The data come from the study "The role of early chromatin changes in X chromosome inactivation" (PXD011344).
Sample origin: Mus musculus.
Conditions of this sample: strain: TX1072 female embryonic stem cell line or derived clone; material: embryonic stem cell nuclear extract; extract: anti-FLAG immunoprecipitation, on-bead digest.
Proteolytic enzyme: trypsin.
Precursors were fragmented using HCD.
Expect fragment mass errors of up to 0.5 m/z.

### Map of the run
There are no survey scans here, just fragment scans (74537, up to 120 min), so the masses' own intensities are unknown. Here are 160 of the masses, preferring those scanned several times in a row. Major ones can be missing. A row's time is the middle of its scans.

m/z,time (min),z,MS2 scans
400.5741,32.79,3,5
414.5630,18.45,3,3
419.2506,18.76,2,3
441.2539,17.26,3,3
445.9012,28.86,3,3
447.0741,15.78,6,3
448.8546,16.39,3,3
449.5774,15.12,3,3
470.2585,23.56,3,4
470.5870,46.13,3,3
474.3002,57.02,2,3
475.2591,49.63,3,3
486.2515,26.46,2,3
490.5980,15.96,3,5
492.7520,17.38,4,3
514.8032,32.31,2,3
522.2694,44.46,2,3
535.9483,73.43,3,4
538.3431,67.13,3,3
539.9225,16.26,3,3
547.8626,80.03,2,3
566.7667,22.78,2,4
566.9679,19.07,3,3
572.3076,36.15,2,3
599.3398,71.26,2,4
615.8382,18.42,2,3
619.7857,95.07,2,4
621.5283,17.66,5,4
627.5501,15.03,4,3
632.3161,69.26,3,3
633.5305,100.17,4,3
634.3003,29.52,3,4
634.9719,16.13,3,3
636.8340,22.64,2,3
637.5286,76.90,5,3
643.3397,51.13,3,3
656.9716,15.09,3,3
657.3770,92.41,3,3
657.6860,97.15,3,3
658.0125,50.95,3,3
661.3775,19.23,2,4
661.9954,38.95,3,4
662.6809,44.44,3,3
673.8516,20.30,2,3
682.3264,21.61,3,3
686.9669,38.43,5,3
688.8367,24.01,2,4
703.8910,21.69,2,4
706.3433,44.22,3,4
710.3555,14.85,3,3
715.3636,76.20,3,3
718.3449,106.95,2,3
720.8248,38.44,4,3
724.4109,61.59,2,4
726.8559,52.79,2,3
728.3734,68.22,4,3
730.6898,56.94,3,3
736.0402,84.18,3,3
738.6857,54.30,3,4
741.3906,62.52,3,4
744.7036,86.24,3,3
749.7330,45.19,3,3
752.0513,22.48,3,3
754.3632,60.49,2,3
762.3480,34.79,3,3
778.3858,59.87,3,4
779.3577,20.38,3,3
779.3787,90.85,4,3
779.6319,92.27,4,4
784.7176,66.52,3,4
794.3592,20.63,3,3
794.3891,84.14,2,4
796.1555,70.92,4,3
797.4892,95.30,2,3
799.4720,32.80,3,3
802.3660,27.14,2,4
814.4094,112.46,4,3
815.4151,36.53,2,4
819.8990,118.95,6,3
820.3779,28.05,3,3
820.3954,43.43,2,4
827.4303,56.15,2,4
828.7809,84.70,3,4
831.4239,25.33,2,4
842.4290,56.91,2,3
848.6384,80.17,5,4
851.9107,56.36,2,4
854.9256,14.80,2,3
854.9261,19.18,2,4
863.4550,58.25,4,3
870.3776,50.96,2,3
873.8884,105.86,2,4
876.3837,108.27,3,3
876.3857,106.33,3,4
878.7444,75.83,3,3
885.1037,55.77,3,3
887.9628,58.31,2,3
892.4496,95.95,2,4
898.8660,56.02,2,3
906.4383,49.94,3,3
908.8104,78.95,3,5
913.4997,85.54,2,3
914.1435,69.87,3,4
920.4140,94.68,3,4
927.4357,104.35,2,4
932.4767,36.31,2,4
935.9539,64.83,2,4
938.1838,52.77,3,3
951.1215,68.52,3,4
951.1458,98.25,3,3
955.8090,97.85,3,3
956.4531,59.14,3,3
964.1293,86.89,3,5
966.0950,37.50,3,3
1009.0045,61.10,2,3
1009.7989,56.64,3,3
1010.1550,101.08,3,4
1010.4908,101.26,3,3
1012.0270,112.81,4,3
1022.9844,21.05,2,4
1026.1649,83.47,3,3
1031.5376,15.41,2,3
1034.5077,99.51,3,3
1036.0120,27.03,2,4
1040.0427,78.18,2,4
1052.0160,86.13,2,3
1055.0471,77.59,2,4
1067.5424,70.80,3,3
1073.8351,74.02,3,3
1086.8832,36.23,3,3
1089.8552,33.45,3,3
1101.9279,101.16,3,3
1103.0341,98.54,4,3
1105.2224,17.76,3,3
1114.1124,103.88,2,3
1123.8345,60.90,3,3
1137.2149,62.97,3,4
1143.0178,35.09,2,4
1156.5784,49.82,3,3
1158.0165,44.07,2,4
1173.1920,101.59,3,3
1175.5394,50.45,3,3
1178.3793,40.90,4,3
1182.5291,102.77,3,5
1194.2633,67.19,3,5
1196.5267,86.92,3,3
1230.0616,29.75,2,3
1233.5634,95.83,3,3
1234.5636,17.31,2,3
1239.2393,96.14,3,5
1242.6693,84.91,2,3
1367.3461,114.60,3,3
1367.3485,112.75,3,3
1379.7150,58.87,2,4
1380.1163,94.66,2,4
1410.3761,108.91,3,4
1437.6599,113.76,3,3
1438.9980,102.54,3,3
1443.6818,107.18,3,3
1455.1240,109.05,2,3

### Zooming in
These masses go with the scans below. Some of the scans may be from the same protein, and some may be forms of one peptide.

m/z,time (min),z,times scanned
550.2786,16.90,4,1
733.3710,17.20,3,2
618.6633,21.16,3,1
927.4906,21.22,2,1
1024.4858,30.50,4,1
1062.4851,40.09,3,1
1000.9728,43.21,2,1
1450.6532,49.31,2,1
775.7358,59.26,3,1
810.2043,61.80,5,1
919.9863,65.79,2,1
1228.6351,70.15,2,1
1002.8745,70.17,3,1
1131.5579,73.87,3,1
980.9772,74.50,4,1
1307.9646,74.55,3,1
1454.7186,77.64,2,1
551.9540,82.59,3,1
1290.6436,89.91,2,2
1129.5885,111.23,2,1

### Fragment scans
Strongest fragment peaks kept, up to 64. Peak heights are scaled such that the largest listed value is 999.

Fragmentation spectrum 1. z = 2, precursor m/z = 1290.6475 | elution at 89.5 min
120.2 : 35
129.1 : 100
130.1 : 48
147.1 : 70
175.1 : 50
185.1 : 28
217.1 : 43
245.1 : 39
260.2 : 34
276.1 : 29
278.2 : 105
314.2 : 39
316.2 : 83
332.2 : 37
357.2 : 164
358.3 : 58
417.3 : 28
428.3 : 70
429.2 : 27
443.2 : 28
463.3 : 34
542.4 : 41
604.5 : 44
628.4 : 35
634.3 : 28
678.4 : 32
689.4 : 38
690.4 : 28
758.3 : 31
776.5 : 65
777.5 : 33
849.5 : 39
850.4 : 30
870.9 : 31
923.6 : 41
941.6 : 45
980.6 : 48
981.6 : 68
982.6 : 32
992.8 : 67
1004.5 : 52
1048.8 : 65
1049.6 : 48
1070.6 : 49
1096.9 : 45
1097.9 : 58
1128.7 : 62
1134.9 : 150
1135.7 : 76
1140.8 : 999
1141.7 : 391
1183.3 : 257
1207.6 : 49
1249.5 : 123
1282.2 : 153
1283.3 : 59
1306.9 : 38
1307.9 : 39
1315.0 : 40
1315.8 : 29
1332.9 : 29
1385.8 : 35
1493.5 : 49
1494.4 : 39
Shortlist:
#1 SKPFAFGNSSATGSLFGFSFNAPLK at M+1 (15%)
#2 SKPFAFGN[Deamidated]SSATGSLFGFSFNAPLK (15%)
From: E3 SUMO-protein ligase RanBP2 (Ranbp2, Q9ERU9), if the peptide is right
What each peak is, taking the likeliest candidate:
120.2	F immonium
129.1	y1-H2O
147.1	y1
260.2	y2
357.2	y3
358.3	y3 13C
428.3	y4
429.2	y4 13C
443.2	b4-NH3
542.4	y5
678.4	b6
689.4	y6
776.5	y7
777.5	y7 13C
849.5	b8
923.6	y8
980.6	y9

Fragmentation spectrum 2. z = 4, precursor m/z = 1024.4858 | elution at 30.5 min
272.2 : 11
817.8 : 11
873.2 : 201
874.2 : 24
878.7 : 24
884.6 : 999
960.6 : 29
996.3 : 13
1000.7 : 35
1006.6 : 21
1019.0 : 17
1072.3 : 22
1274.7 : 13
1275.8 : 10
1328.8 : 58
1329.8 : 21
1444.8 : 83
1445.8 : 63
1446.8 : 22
Shortlist:
#1 QQVSWEQEFLVGNSPGGSGRALCMVCGAEIRSPSADTAR at M+1 (25%)
#2 DRGDASASLEVWVEVEGIDEFEPIFTQDQYFFSLR (20%)
From: Spindlin interactor and repressor of chromatin-binding protein (Spindoc, Q05AH6), if the peptide is right
What each peak is, taking the likeliest candidate:
960.6	y9
1072.3	b20^2+

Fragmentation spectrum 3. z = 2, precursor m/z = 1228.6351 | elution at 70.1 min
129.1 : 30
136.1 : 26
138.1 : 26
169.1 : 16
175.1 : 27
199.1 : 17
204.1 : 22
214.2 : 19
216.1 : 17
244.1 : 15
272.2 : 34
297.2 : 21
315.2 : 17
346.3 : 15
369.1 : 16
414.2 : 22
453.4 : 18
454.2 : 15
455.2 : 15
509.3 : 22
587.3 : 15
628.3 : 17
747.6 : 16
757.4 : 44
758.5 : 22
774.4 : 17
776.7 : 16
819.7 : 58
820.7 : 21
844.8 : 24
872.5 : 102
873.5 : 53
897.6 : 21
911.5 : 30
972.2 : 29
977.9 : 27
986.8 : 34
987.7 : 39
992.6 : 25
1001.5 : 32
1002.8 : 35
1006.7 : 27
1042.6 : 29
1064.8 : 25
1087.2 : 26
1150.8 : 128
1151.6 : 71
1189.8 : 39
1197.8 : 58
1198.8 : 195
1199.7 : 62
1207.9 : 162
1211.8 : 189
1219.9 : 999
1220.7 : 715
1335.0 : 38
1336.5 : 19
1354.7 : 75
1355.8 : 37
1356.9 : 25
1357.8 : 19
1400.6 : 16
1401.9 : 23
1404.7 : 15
Shortlist:
#1 RAGELTEDEVERVITIMQNPR (99%)
From: Small ribosomal subunit protein uS13 (Rps18, P62270)
What each peak is:
129.1	a1
175.1	y1
272.2	y2
414.2	b4
509.3	b5-H2O
757.4	b7
758.5	y6
872.5	b8
873.5	b8 13C
1001.5	b9
1150.8	y20^2+
1211.8	b11-H2O
1219.9	precursor-H2O^2+

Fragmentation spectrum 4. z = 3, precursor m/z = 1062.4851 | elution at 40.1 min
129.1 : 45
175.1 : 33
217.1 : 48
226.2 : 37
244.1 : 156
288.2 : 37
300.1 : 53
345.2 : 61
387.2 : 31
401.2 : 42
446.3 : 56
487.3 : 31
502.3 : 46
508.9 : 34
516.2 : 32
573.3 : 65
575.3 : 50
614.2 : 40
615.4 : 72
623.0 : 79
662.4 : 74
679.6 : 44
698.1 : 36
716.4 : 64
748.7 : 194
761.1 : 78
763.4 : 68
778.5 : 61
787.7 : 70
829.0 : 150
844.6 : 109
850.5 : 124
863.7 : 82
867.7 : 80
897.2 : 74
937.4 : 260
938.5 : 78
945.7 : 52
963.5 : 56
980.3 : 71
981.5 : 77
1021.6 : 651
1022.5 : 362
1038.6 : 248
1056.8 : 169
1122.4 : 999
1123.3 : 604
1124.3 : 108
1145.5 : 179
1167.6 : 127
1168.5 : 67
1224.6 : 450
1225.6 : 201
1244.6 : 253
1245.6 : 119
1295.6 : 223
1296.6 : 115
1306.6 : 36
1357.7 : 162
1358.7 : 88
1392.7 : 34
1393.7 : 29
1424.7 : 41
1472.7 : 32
Shortlist:
#1 ERTDLTQGDEVIDTTSEAGETSSTSETTPK (99%)
From: E3 SUMO-protein ligase RanBP2 (Ranbp2, Q9ERU9)
What each peak is:
129.1	y1-H2O
226.2	y2-H2O
244.1	y2
288.2	y5^2+
345.2	y3
387.2	b3
446.3	y4
502.3	b4
508.9	b9^2+
573.3	b10^2+
575.3	y5
615.4	b5
623.0	b11^2+
662.4	y6
679.6	b12^2+
716.4	b6
763.4	y7
787.7	b14^2+
829.0	b15-H2O^2+
844.6	b7
850.5	y8
937.4	y9
938.5	y9 13C
981.5	b18^2+
1038.6	y10
1056.8	precursor-H2O^3+
1145.5	b10
1167.6	y11
1224.6	y12
1225.6	y12 13C
1244.6	b11
1245.6	b11 13C
1295.6	y13
1296.6	y13 13C
1357.7	b12
1358.7	b12 13C
1424.7	y14
1472.7	b13

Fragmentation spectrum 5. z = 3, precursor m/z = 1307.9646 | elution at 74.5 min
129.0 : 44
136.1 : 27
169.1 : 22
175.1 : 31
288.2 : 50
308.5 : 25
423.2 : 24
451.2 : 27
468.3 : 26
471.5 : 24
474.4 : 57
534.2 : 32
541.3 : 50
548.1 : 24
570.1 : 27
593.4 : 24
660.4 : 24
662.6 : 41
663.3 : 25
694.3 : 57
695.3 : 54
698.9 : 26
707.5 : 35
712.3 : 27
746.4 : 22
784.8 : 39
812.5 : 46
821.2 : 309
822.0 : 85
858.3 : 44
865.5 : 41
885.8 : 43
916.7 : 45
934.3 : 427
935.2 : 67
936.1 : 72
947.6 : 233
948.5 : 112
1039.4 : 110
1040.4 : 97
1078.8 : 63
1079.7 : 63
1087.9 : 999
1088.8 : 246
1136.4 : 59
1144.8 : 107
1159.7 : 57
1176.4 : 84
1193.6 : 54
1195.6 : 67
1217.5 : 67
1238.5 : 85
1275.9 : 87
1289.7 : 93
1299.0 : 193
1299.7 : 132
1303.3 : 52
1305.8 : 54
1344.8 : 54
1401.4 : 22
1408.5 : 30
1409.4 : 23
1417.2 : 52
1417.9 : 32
Shortlist:
#1 GDDYFNYNVQQTSTN[Deamidated]PPLPEPGYFTKPPLVAHASR (45%)
#2 GDDYFNYNVQ[Deamidated]QTSTNPPLPEPGYFTKPPLVAHASR (15%)
#3 GDDYFNYNVQQTSTNPPLPEPGYFTKPPLVAHASR at M+1 (15%)
From: E3 SUMO-protein ligase RanBP2 (Ranbp2, Q9ERU9), if the peptide is right
What each peak is, taking the likeliest candidate:
136.1	Y immonium
175.1	y1
288.2	b3
451.2	b4
474.4	y9^2+
541.3	y5
662.6	y12^2+
694.3	b6-H2O
712.3	b6
821.2	y15^2+
858.3	b7-NH3
934.3	y17^2+
947.6	y9
948.5	y9 13C
1039.4	y19^2+
1087.9	y20^2+
1144.8	y21^2+
1159.7	y11-NH3
1289.7	y24^2+
1305.8	y12-H2O
1417.9	y26^2+

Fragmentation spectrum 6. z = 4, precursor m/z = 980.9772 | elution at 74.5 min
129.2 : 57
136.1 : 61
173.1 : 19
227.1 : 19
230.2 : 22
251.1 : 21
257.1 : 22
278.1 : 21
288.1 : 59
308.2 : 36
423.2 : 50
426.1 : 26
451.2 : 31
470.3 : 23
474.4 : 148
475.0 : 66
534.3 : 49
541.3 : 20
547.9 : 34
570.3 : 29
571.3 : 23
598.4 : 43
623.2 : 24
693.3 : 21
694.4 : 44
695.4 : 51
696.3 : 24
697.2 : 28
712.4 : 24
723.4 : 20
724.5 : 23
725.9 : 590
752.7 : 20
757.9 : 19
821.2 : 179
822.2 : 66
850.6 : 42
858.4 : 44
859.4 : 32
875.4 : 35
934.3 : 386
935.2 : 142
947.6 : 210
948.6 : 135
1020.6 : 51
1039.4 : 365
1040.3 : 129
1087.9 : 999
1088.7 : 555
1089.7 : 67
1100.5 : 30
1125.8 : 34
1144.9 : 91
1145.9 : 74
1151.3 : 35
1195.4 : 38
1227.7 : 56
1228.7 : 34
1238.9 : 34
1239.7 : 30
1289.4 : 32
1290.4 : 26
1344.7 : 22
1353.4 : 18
Shortlist:
#1 GDDYFNYNVQQTSTNPPLPEPGYFTKPPLVAHASR (99%)
From: E3 SUMO-protein ligase RanBP2 (Ranbp2, Q9ERU9)
What each peak is:
136.1	Y immonium
173.1	b2
288.1	b3
451.2	b4
470.3	y4
474.4	y9^2+
541.3	y5
598.4	b5
694.4	b6-H2O
695.4	b6-NH3
696.3	b6-NH3 13C
712.4	b6
725.9	y20^3+
821.2	y15^2+
850.6	y8
858.4	b7-NH3
875.4	b7
934.3	y17^2+
947.6	y9
948.6	y9 13C
1039.4	y19^2+
1087.9	y20^2+
1144.9	y21^2+
1195.4	y22^2+
1238.9	y23^2+
1289.4	y24^2+

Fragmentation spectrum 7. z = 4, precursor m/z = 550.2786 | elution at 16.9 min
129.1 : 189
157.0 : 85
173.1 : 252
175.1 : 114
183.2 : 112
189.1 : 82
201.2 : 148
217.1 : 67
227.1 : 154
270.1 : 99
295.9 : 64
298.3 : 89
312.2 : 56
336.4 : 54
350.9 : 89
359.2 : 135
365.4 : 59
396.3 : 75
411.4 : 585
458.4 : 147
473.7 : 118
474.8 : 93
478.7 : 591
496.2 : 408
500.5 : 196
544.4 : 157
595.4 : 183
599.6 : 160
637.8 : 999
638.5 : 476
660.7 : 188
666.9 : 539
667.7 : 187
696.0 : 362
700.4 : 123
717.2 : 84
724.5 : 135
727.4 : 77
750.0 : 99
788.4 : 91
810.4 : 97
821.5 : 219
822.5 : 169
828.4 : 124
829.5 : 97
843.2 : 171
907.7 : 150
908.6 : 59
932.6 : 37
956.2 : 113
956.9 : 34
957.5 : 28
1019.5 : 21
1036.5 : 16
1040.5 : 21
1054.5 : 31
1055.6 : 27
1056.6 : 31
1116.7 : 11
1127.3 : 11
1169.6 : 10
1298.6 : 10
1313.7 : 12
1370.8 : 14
Shortlist:
#1 LSSPEADKGPEEEENKVLAR (99%)
From: Homeobox protein NANOG (Nanog, Q80Z64)
What each peak is:
157.0	y1-H2O
173.1	a2
175.1	y1
183.2	b2-H2O
201.2	b2
270.1	b3-H2O
350.9	y6^2+ or b7^2+
359.2	y3
458.4	y4
496.2	b5-H2O
500.5	y13^3+
544.4	y9^2+
637.8	y17^3+
666.9	y18^3+
696.0	y19^3+
700.4	y6 or b7
750.0	b14^2+ or y13^2+
810.4	b8-H2O
828.4	b8
843.2	y15^2+
907.7	y16^2+
956.2	y17^2+
1313.7	y11
1370.8	y12

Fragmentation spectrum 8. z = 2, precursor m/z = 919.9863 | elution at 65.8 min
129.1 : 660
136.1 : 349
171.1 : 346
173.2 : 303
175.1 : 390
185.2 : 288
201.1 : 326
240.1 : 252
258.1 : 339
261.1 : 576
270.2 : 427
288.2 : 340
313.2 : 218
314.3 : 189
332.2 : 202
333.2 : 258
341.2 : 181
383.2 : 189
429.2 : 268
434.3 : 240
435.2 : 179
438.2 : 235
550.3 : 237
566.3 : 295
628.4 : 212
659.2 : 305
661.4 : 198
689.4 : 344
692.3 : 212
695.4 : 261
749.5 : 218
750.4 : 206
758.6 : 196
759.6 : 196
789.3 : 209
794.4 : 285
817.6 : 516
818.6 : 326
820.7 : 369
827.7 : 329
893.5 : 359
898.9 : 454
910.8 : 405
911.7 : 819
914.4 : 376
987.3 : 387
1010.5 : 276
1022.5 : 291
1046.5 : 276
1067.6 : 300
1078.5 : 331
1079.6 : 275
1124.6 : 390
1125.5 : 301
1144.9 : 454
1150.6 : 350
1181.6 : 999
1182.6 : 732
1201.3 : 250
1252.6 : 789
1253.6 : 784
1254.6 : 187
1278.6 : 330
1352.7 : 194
Shortlist:
#1 GKQDFLKEVVESFANK (99%)
From: E3 SUMO-protein ligase RanBP2 (Ranbp2, Q9ERU9)
What each peak is:
129.1	y1-H2O
261.1	y2
332.2	y3
429.2	b4
566.3	y5
661.4	a6
689.4	b6
695.4	y6
794.4	y7
817.6	b7
818.6	b7 13C
827.7	y14^2+
893.5	y8
910.8	precursor-H2O^2+
1022.5	y9
1150.6	y10

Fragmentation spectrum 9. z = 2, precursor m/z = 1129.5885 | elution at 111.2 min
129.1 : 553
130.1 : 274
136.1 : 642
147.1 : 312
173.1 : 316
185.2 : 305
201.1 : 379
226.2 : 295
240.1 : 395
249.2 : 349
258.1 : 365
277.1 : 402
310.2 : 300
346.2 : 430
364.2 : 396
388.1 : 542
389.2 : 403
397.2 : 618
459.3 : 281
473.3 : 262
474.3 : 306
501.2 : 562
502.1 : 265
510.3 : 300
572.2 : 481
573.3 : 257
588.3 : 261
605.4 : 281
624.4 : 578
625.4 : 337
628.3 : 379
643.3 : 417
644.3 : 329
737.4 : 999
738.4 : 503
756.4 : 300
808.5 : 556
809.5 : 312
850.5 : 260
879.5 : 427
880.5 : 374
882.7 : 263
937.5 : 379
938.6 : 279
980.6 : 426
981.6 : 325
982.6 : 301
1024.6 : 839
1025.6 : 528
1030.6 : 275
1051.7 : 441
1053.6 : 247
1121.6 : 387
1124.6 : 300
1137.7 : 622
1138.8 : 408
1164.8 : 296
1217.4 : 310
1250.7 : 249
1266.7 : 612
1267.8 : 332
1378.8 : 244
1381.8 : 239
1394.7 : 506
Shortlist:
#1 YLSLQQMQELSSILNLSYK (99%)
From: Homeobox protein NANOG (Nanog, Q80Z64)
What each peak is:
129.1	y1-H2O
147.1	y1
249.2	a2
277.1	b2
310.2	y2
346.2	b3-H2O
364.2	b3
397.2	y3
459.3	b4-H2O
510.3	y4
588.3	b5-NH3
605.4	b5
624.4	y5
737.4	y6
738.4	y6 13C
850.5	y7
882.7	y15-H2O^2+
937.5	y8
938.6	y8 13C
1024.6	y9
1025.6	y9 13C
1121.6	b9
1137.7	y10
1138.8	y10 13C
1266.7	y11
1267.8	y11 13C
1394.7	y12

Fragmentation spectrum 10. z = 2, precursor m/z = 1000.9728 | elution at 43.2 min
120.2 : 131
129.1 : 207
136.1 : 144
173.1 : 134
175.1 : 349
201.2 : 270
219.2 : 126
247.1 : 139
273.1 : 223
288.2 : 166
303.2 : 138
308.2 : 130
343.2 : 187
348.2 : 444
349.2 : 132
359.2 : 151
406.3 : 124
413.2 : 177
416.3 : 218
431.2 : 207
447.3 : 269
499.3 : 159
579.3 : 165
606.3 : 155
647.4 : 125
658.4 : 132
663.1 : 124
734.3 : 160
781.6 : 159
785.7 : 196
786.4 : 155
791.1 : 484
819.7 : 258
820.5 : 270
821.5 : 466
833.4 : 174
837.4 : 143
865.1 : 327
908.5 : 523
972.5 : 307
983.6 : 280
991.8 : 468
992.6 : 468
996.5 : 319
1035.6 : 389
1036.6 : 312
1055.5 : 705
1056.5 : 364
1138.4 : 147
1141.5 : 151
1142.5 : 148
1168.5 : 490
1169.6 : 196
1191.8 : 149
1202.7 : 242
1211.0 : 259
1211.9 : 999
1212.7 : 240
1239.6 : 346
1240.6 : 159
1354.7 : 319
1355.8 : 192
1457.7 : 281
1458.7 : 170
Shortlist:
#1 SGQSALCDALFSSQSSKER (99%)
From: E3 SUMO-protein ligase RanBP2 (Ranbp2, Q9ERU9)
What each peak is:
175.1	y1
273.1	b3
343.2	b4-NH3
413.2	b5-H2O
431.2	b5
606.3	y5
647.4	b7
734.3	y6 or a8
821.5	y7
833.4	b9
865.1	y16^2+
908.5	y8
991.8	precursor-H2O^2+
1055.5	y9
1056.5	y9 13C
1168.5	y10
1169.6	y10 13C
1239.6	y11
1240.6	y11 13C
1354.7	y12
1355.8	y12 13C
1457.7	y13
1458.7	y13 13C

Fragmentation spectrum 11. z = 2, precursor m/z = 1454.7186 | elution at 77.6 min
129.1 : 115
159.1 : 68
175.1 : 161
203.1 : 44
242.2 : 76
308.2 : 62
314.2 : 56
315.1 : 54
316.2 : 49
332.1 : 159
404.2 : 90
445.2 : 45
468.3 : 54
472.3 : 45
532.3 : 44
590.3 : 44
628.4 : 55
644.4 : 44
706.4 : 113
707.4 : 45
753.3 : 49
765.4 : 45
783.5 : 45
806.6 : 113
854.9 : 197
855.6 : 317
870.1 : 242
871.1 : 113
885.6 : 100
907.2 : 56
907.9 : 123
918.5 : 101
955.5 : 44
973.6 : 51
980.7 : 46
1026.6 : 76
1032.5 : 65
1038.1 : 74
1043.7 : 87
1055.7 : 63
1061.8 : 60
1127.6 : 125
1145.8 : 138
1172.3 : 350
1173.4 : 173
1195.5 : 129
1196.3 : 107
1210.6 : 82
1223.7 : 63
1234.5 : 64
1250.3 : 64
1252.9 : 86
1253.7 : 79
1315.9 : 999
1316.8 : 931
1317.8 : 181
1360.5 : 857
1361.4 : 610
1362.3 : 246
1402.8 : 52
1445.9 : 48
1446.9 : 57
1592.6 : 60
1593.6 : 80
Shortlist:
#1 AMELKPLNVSNNALVWTASDYADGEAK at M+1 (80%)
From: E3 SUMO-protein ligase RanBP2 (Ranbp2, Q9ERU9), if the peptide is right
What each peak is:
129.1	y1-H2O
159.1	W immonium
175.1	a2
203.1	b2
314.2	b3-H2O
332.1	b3
404.2	y4
445.2	b4
590.3	y6
753.3	y7
765.4	b7-H2O
783.5	b7
855.6	y16^2+
955.5	y9
1026.6	y10
1055.7	a10
1127.6	y11
1195.5	b22^2+
1252.9	b23^2+

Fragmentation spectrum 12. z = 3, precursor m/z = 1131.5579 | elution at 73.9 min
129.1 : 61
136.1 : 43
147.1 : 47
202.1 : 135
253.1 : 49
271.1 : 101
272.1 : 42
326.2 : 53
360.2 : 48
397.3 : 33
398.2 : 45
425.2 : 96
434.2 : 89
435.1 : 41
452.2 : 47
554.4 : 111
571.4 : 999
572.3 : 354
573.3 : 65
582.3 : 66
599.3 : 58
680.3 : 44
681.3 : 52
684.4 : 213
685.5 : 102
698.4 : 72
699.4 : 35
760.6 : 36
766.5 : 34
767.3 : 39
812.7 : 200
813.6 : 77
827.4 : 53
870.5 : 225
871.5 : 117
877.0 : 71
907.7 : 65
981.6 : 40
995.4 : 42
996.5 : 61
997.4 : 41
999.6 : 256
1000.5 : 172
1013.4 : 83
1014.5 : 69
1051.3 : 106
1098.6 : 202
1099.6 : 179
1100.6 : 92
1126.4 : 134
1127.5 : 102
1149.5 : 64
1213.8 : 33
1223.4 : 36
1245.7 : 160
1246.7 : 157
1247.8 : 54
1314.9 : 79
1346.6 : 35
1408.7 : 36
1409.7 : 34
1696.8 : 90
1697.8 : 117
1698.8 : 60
Shortlist: not identified

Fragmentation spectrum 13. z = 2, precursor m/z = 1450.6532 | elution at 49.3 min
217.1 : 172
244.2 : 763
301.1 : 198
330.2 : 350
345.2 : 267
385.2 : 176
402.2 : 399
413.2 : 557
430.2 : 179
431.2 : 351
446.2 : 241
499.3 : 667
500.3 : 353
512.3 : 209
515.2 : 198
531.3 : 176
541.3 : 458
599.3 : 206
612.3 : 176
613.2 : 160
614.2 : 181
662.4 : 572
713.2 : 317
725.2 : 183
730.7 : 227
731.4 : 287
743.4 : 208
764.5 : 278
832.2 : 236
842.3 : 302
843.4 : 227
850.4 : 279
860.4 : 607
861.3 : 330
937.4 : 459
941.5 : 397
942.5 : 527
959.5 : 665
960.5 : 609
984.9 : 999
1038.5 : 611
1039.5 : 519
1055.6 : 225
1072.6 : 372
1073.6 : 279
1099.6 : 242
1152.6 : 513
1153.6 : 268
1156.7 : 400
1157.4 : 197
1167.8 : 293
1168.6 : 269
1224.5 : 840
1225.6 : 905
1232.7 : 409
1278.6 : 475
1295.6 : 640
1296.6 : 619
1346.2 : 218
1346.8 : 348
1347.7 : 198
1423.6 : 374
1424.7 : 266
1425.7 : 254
Compared with scan 4, this peptide measures about 285.14 Da lighter. Shared peaks include scan 4's y4, y6, y8, y9, y10, y11, y12 and y13. Shifted by that mass: scan 4's b4 to 217.1 (b2 here), b5 to 330.2 (b3 here), b6 to 431.2 (b4 here), b10 to 860.4 (b8 here), b11 to 959.5 (b9 here).
Shortlist:
#1 TDLTQGDEVIDTTSEAGETSSTSETTPK (99%)
From: E3 SUMO-protein ligase RanBP2 (Ranbp2, Q9ERU9)
What each peak is:
217.1	b2
244.2	y2
330.2	b3
345.2	y3
413.2	b4-H2O
431.2	b4
446.2	y4
531.3	a5
541.3	b5-H2O
599.3	b6-NH3
662.4	y6
713.2	b7-H2O or y14^2+
731.4	b7
842.3	b8-H2O
850.4	y8
860.4	b8
861.3	b8 13C
937.4	y9
941.5	b9-H2O
942.5	b9-NH3
959.5	b9
1038.5	y10
1055.6	b10-NH3
1072.6	b10
1073.6	b10 13C
1167.8	y11
1168.6	y11 13C
1224.5	y12
1295.6	y13
1296.6	y13 13C

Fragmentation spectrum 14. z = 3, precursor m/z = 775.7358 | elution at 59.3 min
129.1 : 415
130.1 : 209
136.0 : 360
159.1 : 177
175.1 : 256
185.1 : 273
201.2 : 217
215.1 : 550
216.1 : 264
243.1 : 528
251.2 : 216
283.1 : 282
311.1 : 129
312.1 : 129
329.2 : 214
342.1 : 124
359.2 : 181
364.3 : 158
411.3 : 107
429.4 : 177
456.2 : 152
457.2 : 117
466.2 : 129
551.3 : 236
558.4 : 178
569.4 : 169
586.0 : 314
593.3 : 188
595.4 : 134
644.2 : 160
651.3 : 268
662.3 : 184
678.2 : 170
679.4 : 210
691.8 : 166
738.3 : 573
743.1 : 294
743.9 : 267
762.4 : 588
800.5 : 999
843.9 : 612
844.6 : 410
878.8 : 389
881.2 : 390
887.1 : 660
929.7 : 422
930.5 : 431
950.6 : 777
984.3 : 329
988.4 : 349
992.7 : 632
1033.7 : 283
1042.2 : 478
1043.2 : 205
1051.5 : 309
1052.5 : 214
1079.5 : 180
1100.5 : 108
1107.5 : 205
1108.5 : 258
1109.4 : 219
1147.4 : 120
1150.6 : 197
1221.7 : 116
Shortlist:
#1 ELVNLINNHQVTVISGETGCGK (90%)
From: ATP-dependent DNA/RNA helicase DHX36 (Dhx36, Q8VHK9)
What each peak is:
129.1	y1-H2O
215.1	a2
243.1	b2
342.1	b3
364.3	y4
456.2	b4
551.3	b5-H2O
569.4	b5
651.3	y7
662.3	y19^3+
679.4	b12-H2O^2+
738.3	y8
878.8	y17^2+
950.6	y10
992.7	y19^2+
1042.2	y20^2+
1051.5	y11
1052.5	y11 13C
1150.6	y12

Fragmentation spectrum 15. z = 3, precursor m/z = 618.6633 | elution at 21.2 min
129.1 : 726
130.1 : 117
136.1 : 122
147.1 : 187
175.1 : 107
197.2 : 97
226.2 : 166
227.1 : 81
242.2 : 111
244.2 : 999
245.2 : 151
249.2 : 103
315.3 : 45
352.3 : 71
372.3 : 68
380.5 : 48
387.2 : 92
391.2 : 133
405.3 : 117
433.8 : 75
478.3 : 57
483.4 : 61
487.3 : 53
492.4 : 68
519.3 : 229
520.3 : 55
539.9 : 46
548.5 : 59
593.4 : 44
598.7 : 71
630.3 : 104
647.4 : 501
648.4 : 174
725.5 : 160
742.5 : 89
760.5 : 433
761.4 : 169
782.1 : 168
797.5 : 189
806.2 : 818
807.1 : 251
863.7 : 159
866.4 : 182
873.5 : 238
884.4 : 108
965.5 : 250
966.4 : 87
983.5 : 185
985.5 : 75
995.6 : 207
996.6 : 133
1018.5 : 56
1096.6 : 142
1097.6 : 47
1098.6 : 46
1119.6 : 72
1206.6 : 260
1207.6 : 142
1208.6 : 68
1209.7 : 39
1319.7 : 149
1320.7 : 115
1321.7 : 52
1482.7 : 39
Shortlist:
#1 KYISTYINVQERDPK (99%)
From: E3 SUMO-protein ligase RanBP2 (Ranbp2, Q9ERU9)
What each peak is:
129.1	y1-H2O
136.1	Y immonium
147.1	y1
226.2	y2-H2O
244.2	y2
405.3	b3
483.4	b8-H2O^2+
593.4	b5
725.5	y12^2+
782.1	y13^2+
806.2	b13^2+
863.7	y14^2+
965.5	b8-H2O
966.4	b8-H2O 13C
983.5	b8
985.5	y8

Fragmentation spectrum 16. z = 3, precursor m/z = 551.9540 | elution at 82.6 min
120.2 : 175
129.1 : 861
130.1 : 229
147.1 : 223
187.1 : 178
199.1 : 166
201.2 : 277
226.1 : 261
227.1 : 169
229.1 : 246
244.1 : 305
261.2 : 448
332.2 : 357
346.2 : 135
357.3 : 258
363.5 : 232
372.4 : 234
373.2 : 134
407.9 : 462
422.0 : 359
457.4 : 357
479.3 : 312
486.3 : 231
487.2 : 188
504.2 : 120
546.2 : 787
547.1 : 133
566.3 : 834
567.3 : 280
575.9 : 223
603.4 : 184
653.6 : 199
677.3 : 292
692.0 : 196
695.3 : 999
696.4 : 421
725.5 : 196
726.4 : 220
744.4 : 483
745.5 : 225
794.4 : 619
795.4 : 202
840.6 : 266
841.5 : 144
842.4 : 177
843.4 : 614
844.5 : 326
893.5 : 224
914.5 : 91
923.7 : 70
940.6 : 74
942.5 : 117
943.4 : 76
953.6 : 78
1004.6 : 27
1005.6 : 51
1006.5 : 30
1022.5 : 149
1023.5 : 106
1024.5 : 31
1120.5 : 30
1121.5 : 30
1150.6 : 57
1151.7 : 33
Against scan 8, this peptide measures about 185.12 Da lighter. Shared peaks include that scan's y2, y3, y5, y6, y7, y8, y9 and y10. Moved by the same mass: that scan's b4 to 244.1 (b2 here), b6 to 504.2 (b4 here).
Shortlist:
#1 QDFLKEVVESFANK (99%)
From: E3 SUMO-protein ligase RanBP2 (Ranbp2, Q9ERU9)
What each peak is:
120.2	F immonium
129.1	y1-H2O
147.1	y1
226.1	b2-H2O
244.1	b2
261.2	y2
332.2	y3
422.0	y11^3+ or b7-H2O^2+
479.3	y4
486.3	b4-H2O
504.2	b4
546.2	precursor-H2O^3+
566.3	y5
567.3	y5 13C
575.9	y10^2+
677.3	y6-H2O
695.3	y6
696.4	y6 13C
744.4	b6-NH3
745.5	b6-NH3 13C
794.4	y7
795.4	y7 13C
842.4	b7-H2O
893.5	y8
942.5	b8-NH3
943.4	b8-NH3 13C
1004.6	y9-H2O
1005.6	y9-NH3
1006.5	y9-NH3 13C
1022.5	y9
1023.5	y9 13C
1150.6	y10
1151.7	y10 13C

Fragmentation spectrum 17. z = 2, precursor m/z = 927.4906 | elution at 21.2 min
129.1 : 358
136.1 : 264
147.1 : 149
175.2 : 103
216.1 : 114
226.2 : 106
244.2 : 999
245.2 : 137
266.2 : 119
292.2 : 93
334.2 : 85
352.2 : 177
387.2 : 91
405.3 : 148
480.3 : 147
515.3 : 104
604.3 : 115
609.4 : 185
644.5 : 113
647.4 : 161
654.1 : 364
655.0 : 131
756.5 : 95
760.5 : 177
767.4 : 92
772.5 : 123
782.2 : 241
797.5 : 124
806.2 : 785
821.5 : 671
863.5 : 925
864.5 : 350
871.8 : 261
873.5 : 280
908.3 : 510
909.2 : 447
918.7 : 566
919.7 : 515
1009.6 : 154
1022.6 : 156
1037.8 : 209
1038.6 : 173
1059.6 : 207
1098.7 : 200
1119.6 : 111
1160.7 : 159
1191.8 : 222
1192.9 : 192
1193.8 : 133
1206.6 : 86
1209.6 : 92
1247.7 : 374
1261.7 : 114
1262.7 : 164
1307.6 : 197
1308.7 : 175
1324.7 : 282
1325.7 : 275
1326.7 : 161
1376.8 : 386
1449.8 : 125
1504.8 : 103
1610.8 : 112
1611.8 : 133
The same neutral mass as scan 15, at another charge and at about the same time. The peaks in common include scan 15's b3, b13^2+, y1, y2, y13^2+ and y14^2+.
Shortlist:
#1 KYISTYINVQERDPK (99%)
From: E3 SUMO-protein ligase RanBP2 (Ranbp2, Q9ERU9)
What each peak is:
129.1	y1-H2O
136.1	Y immonium
147.1	y1
226.2	y2-H2O
244.2	y2
292.2	b2
387.2	b3-H2O
405.3	b3
515.3	y4
644.5	y5
756.5	b6
772.5	y6
782.2	y13^2+
806.2	b13^2+
863.5	y14^2+
918.7	precursor-H2O^2+
1098.7	y9
1261.7	y10
1449.8	y12
1610.8	b13
1611.8	b13 13C

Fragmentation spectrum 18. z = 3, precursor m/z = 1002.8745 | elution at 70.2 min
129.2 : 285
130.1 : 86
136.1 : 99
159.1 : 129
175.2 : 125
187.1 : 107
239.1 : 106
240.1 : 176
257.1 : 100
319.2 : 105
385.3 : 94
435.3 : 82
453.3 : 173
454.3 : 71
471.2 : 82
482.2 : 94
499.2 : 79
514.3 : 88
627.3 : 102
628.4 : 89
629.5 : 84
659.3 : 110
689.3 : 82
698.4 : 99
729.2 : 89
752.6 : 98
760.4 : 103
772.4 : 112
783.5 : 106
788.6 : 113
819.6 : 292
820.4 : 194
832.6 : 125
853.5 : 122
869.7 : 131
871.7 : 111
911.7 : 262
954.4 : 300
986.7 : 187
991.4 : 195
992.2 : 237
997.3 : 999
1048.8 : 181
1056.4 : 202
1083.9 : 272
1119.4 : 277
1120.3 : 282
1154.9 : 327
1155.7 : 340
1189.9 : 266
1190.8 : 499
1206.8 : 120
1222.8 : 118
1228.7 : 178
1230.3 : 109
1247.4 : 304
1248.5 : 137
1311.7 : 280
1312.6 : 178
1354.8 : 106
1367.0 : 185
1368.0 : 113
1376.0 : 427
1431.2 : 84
Shortlist:
#1 KQQELAAAALYQQLQHQHFLQLVGSR at M+1 (30%)
#2 KQQELAAAALYQQLQHQ[Deamidated]HFLQLVGSR (15%)
#3 KQQELAAAALYQ[Deamidated]QLQHQHFLQLVGSR (15%)
#4 KQQELAAAALYQQ[Deamidated]LQHQHFLQLVGSR (15%)
From: GRB10-interacting GYF protein 1 (Gigyf1, Q99MR1), if the peptide is right
What each peak is, taking the likeliest candidate:
129.2	b2^2+
136.1	Y immonium
175.2	y1
239.1	b2-H2O
240.1	b2-NH3
257.1	b2
319.2	y3
385.3	b3 or b7^2+
514.3	b4
627.3	b5
659.3	y6
698.4	b6
772.4	y7
911.7	b16^2+ or b9
991.4	y16^2+
1056.4	y9
1083.9	y18^2+
1119.4	y19^2+
1154.9	y20^2+

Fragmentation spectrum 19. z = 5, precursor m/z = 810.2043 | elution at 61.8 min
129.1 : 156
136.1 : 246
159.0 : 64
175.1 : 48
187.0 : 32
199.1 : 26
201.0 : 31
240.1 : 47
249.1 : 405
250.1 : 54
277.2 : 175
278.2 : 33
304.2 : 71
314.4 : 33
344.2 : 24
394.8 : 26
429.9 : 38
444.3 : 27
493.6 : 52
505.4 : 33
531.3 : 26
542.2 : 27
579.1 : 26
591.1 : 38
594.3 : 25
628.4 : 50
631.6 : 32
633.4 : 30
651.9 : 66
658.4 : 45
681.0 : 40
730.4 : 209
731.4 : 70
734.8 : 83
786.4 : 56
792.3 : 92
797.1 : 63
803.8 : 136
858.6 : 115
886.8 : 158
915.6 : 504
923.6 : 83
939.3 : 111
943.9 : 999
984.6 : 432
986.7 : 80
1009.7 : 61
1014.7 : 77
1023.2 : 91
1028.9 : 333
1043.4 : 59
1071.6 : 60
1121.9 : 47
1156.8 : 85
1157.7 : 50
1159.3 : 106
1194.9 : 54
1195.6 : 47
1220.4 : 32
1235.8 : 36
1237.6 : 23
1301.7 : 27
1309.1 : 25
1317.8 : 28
Shortlist:
#1 LYLDDSEKPLEENLADNDKECVIVWEKKPTVEER (99%)
From: E3 SUMO-protein ligase RanBP2 (Ranbp2, Q9ERU9)
What each peak is:
136.1	Y immonium
175.1	y1
249.1	a2
277.2	b2
304.2	y2
429.9	y7^2+
505.4	b4
531.3	b9^2+
633.4	y5
730.4	y6
731.4	y6 13C
734.8	y18^3+
858.6	y7
915.6	y23^3+
923.6	b16^2+
986.7	y8
1028.9	y26^3+
1159.3	y19^2+
1301.7	y10

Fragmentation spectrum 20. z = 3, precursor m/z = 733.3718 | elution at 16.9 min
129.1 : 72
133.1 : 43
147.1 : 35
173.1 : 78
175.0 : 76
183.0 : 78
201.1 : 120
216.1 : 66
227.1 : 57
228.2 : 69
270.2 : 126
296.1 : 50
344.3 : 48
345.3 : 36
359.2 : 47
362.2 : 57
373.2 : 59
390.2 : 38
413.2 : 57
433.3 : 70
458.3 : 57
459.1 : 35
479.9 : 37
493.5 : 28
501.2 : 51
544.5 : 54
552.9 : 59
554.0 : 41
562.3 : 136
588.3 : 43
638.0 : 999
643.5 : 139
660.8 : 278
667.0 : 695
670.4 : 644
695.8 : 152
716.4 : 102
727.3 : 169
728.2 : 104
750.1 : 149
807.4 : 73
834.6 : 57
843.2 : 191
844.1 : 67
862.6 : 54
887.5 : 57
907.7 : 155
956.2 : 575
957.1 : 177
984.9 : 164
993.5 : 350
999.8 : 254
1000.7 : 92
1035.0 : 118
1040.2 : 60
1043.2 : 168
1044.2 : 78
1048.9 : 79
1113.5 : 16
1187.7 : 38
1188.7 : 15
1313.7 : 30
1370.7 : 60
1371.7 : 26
The same neutral mass as scan 7, in a different charge state and at about the same time. Recurring here: scan 7's y11, y12, y15^2+, y16^2+, y17^2+, y17^3+, y18^3+ and y19^3+.
Shortlist:
#1 LSSPEADKGPEEEENKVLAR (99%)
From: Homeobox protein NANOG (Nanog, Q80Z64)
What each peak is:
173.1	a2
175.0	y1
183.0	b2-H2O
201.1	b2
228.2	y2-H2O
270.2	b3-H2O
359.2	y3
458.3	y4
479.9	y8^2+
544.5	y9^2+
562.3	y15^3+
638.0	y17^3+
660.8	y18-H2O^3+
667.0	y18^3+
695.8	y19^3+
727.3	precursor-H2O^3+
750.1	y13^2+ or b14^2+
843.2	y15^2+
907.7	y16^2+
956.2	y17^2+
999.8	y18^2+
1043.2	y19^2+
1313.7	y11
1370.7	y12
1371.7	y12 13C

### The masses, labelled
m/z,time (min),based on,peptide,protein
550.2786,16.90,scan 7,LSSPEADKGPEEEENKVLAR,Nanog
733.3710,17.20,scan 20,LSSPEADKGPEEEENKVLAR,Nanog
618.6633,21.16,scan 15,KYISTYINVQERDPK,Ranbp2
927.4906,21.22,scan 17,KYISTYINVQERDPK,Ranbp2
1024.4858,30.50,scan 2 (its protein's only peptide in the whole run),QQVSWEQEFLVGNSPGGSGRALCMVCGAEIRSPSADTAR at M+1 (only a guess),"Spindoc, if the peptide is right (rests on one peptide)"
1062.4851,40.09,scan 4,ERTDLTQGDEVIDTTSEAGETSSTSETTPK,Ranbp2
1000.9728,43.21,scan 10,SGQSALCDALFSSQSSKER,Ranbp2
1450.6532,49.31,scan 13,TDLTQGDEVIDTTSEAGETSSTSETTPK,Ranbp2
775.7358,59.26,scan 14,ELVNLINNHQVTVISGETGCGK,Dhx36
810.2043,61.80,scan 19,LYLDDSEKPLEENLADNDKECVIVWEKKPTVEER,Ranbp2
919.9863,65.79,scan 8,GKQDFLKEVVESFANK,Ranbp2
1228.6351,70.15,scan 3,RAGELTEDEVERVITIMQNPR,Rps18
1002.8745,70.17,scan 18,KQQELAAAALYQQLQHQHFLQLVGSR at M+1 (only a guess),"Gigyf1, if the peptide is right"
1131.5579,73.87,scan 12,unassigned,-
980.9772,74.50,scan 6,GDDYFNYNVQQTSTNPPLPEPGYFTKPPLVAHASR,Ranbp2
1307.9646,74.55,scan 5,GDDYFNYNVQQTSTN[Deamidated]PPLPEPGYFTKPPLVAHASR (only a guess),"Ranbp2, if the peptide is right"
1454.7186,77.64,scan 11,AMELKPLNVSNNALVWTASDYADGEAK at M+1 (uncertain),"Ranbp2, if the peptide is right"
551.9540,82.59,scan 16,QDFLKEVVESFANK,Ranbp2
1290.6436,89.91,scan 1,SKPFAFGNSSATGSLFGFSFNAPLK at M+1 (only a guess),"Ranbp2, if the peptide is right"
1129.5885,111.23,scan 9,YLSLQQMQELSSILNLSYK,Nanog

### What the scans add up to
- Scans 4, 6, 8, 10, 13, 15, 16, 17 and 19: 8 peptides of E3 SUMO-protein ligase RanBP2 (Ranbp2, Q9ERU9). These scans cover residues 47-61, 364-398, 957-991, 2315-2344 and 2525-2558 of its 3053 residues. Scans 1, 5 and 11 may belong here too.
- Scans 7, 9 and 20: 2 peptides of Homeobox protein NANOG (Nanog, Q80Z64). These scans cover residues 76-95 and 120-138 of its 305 residues.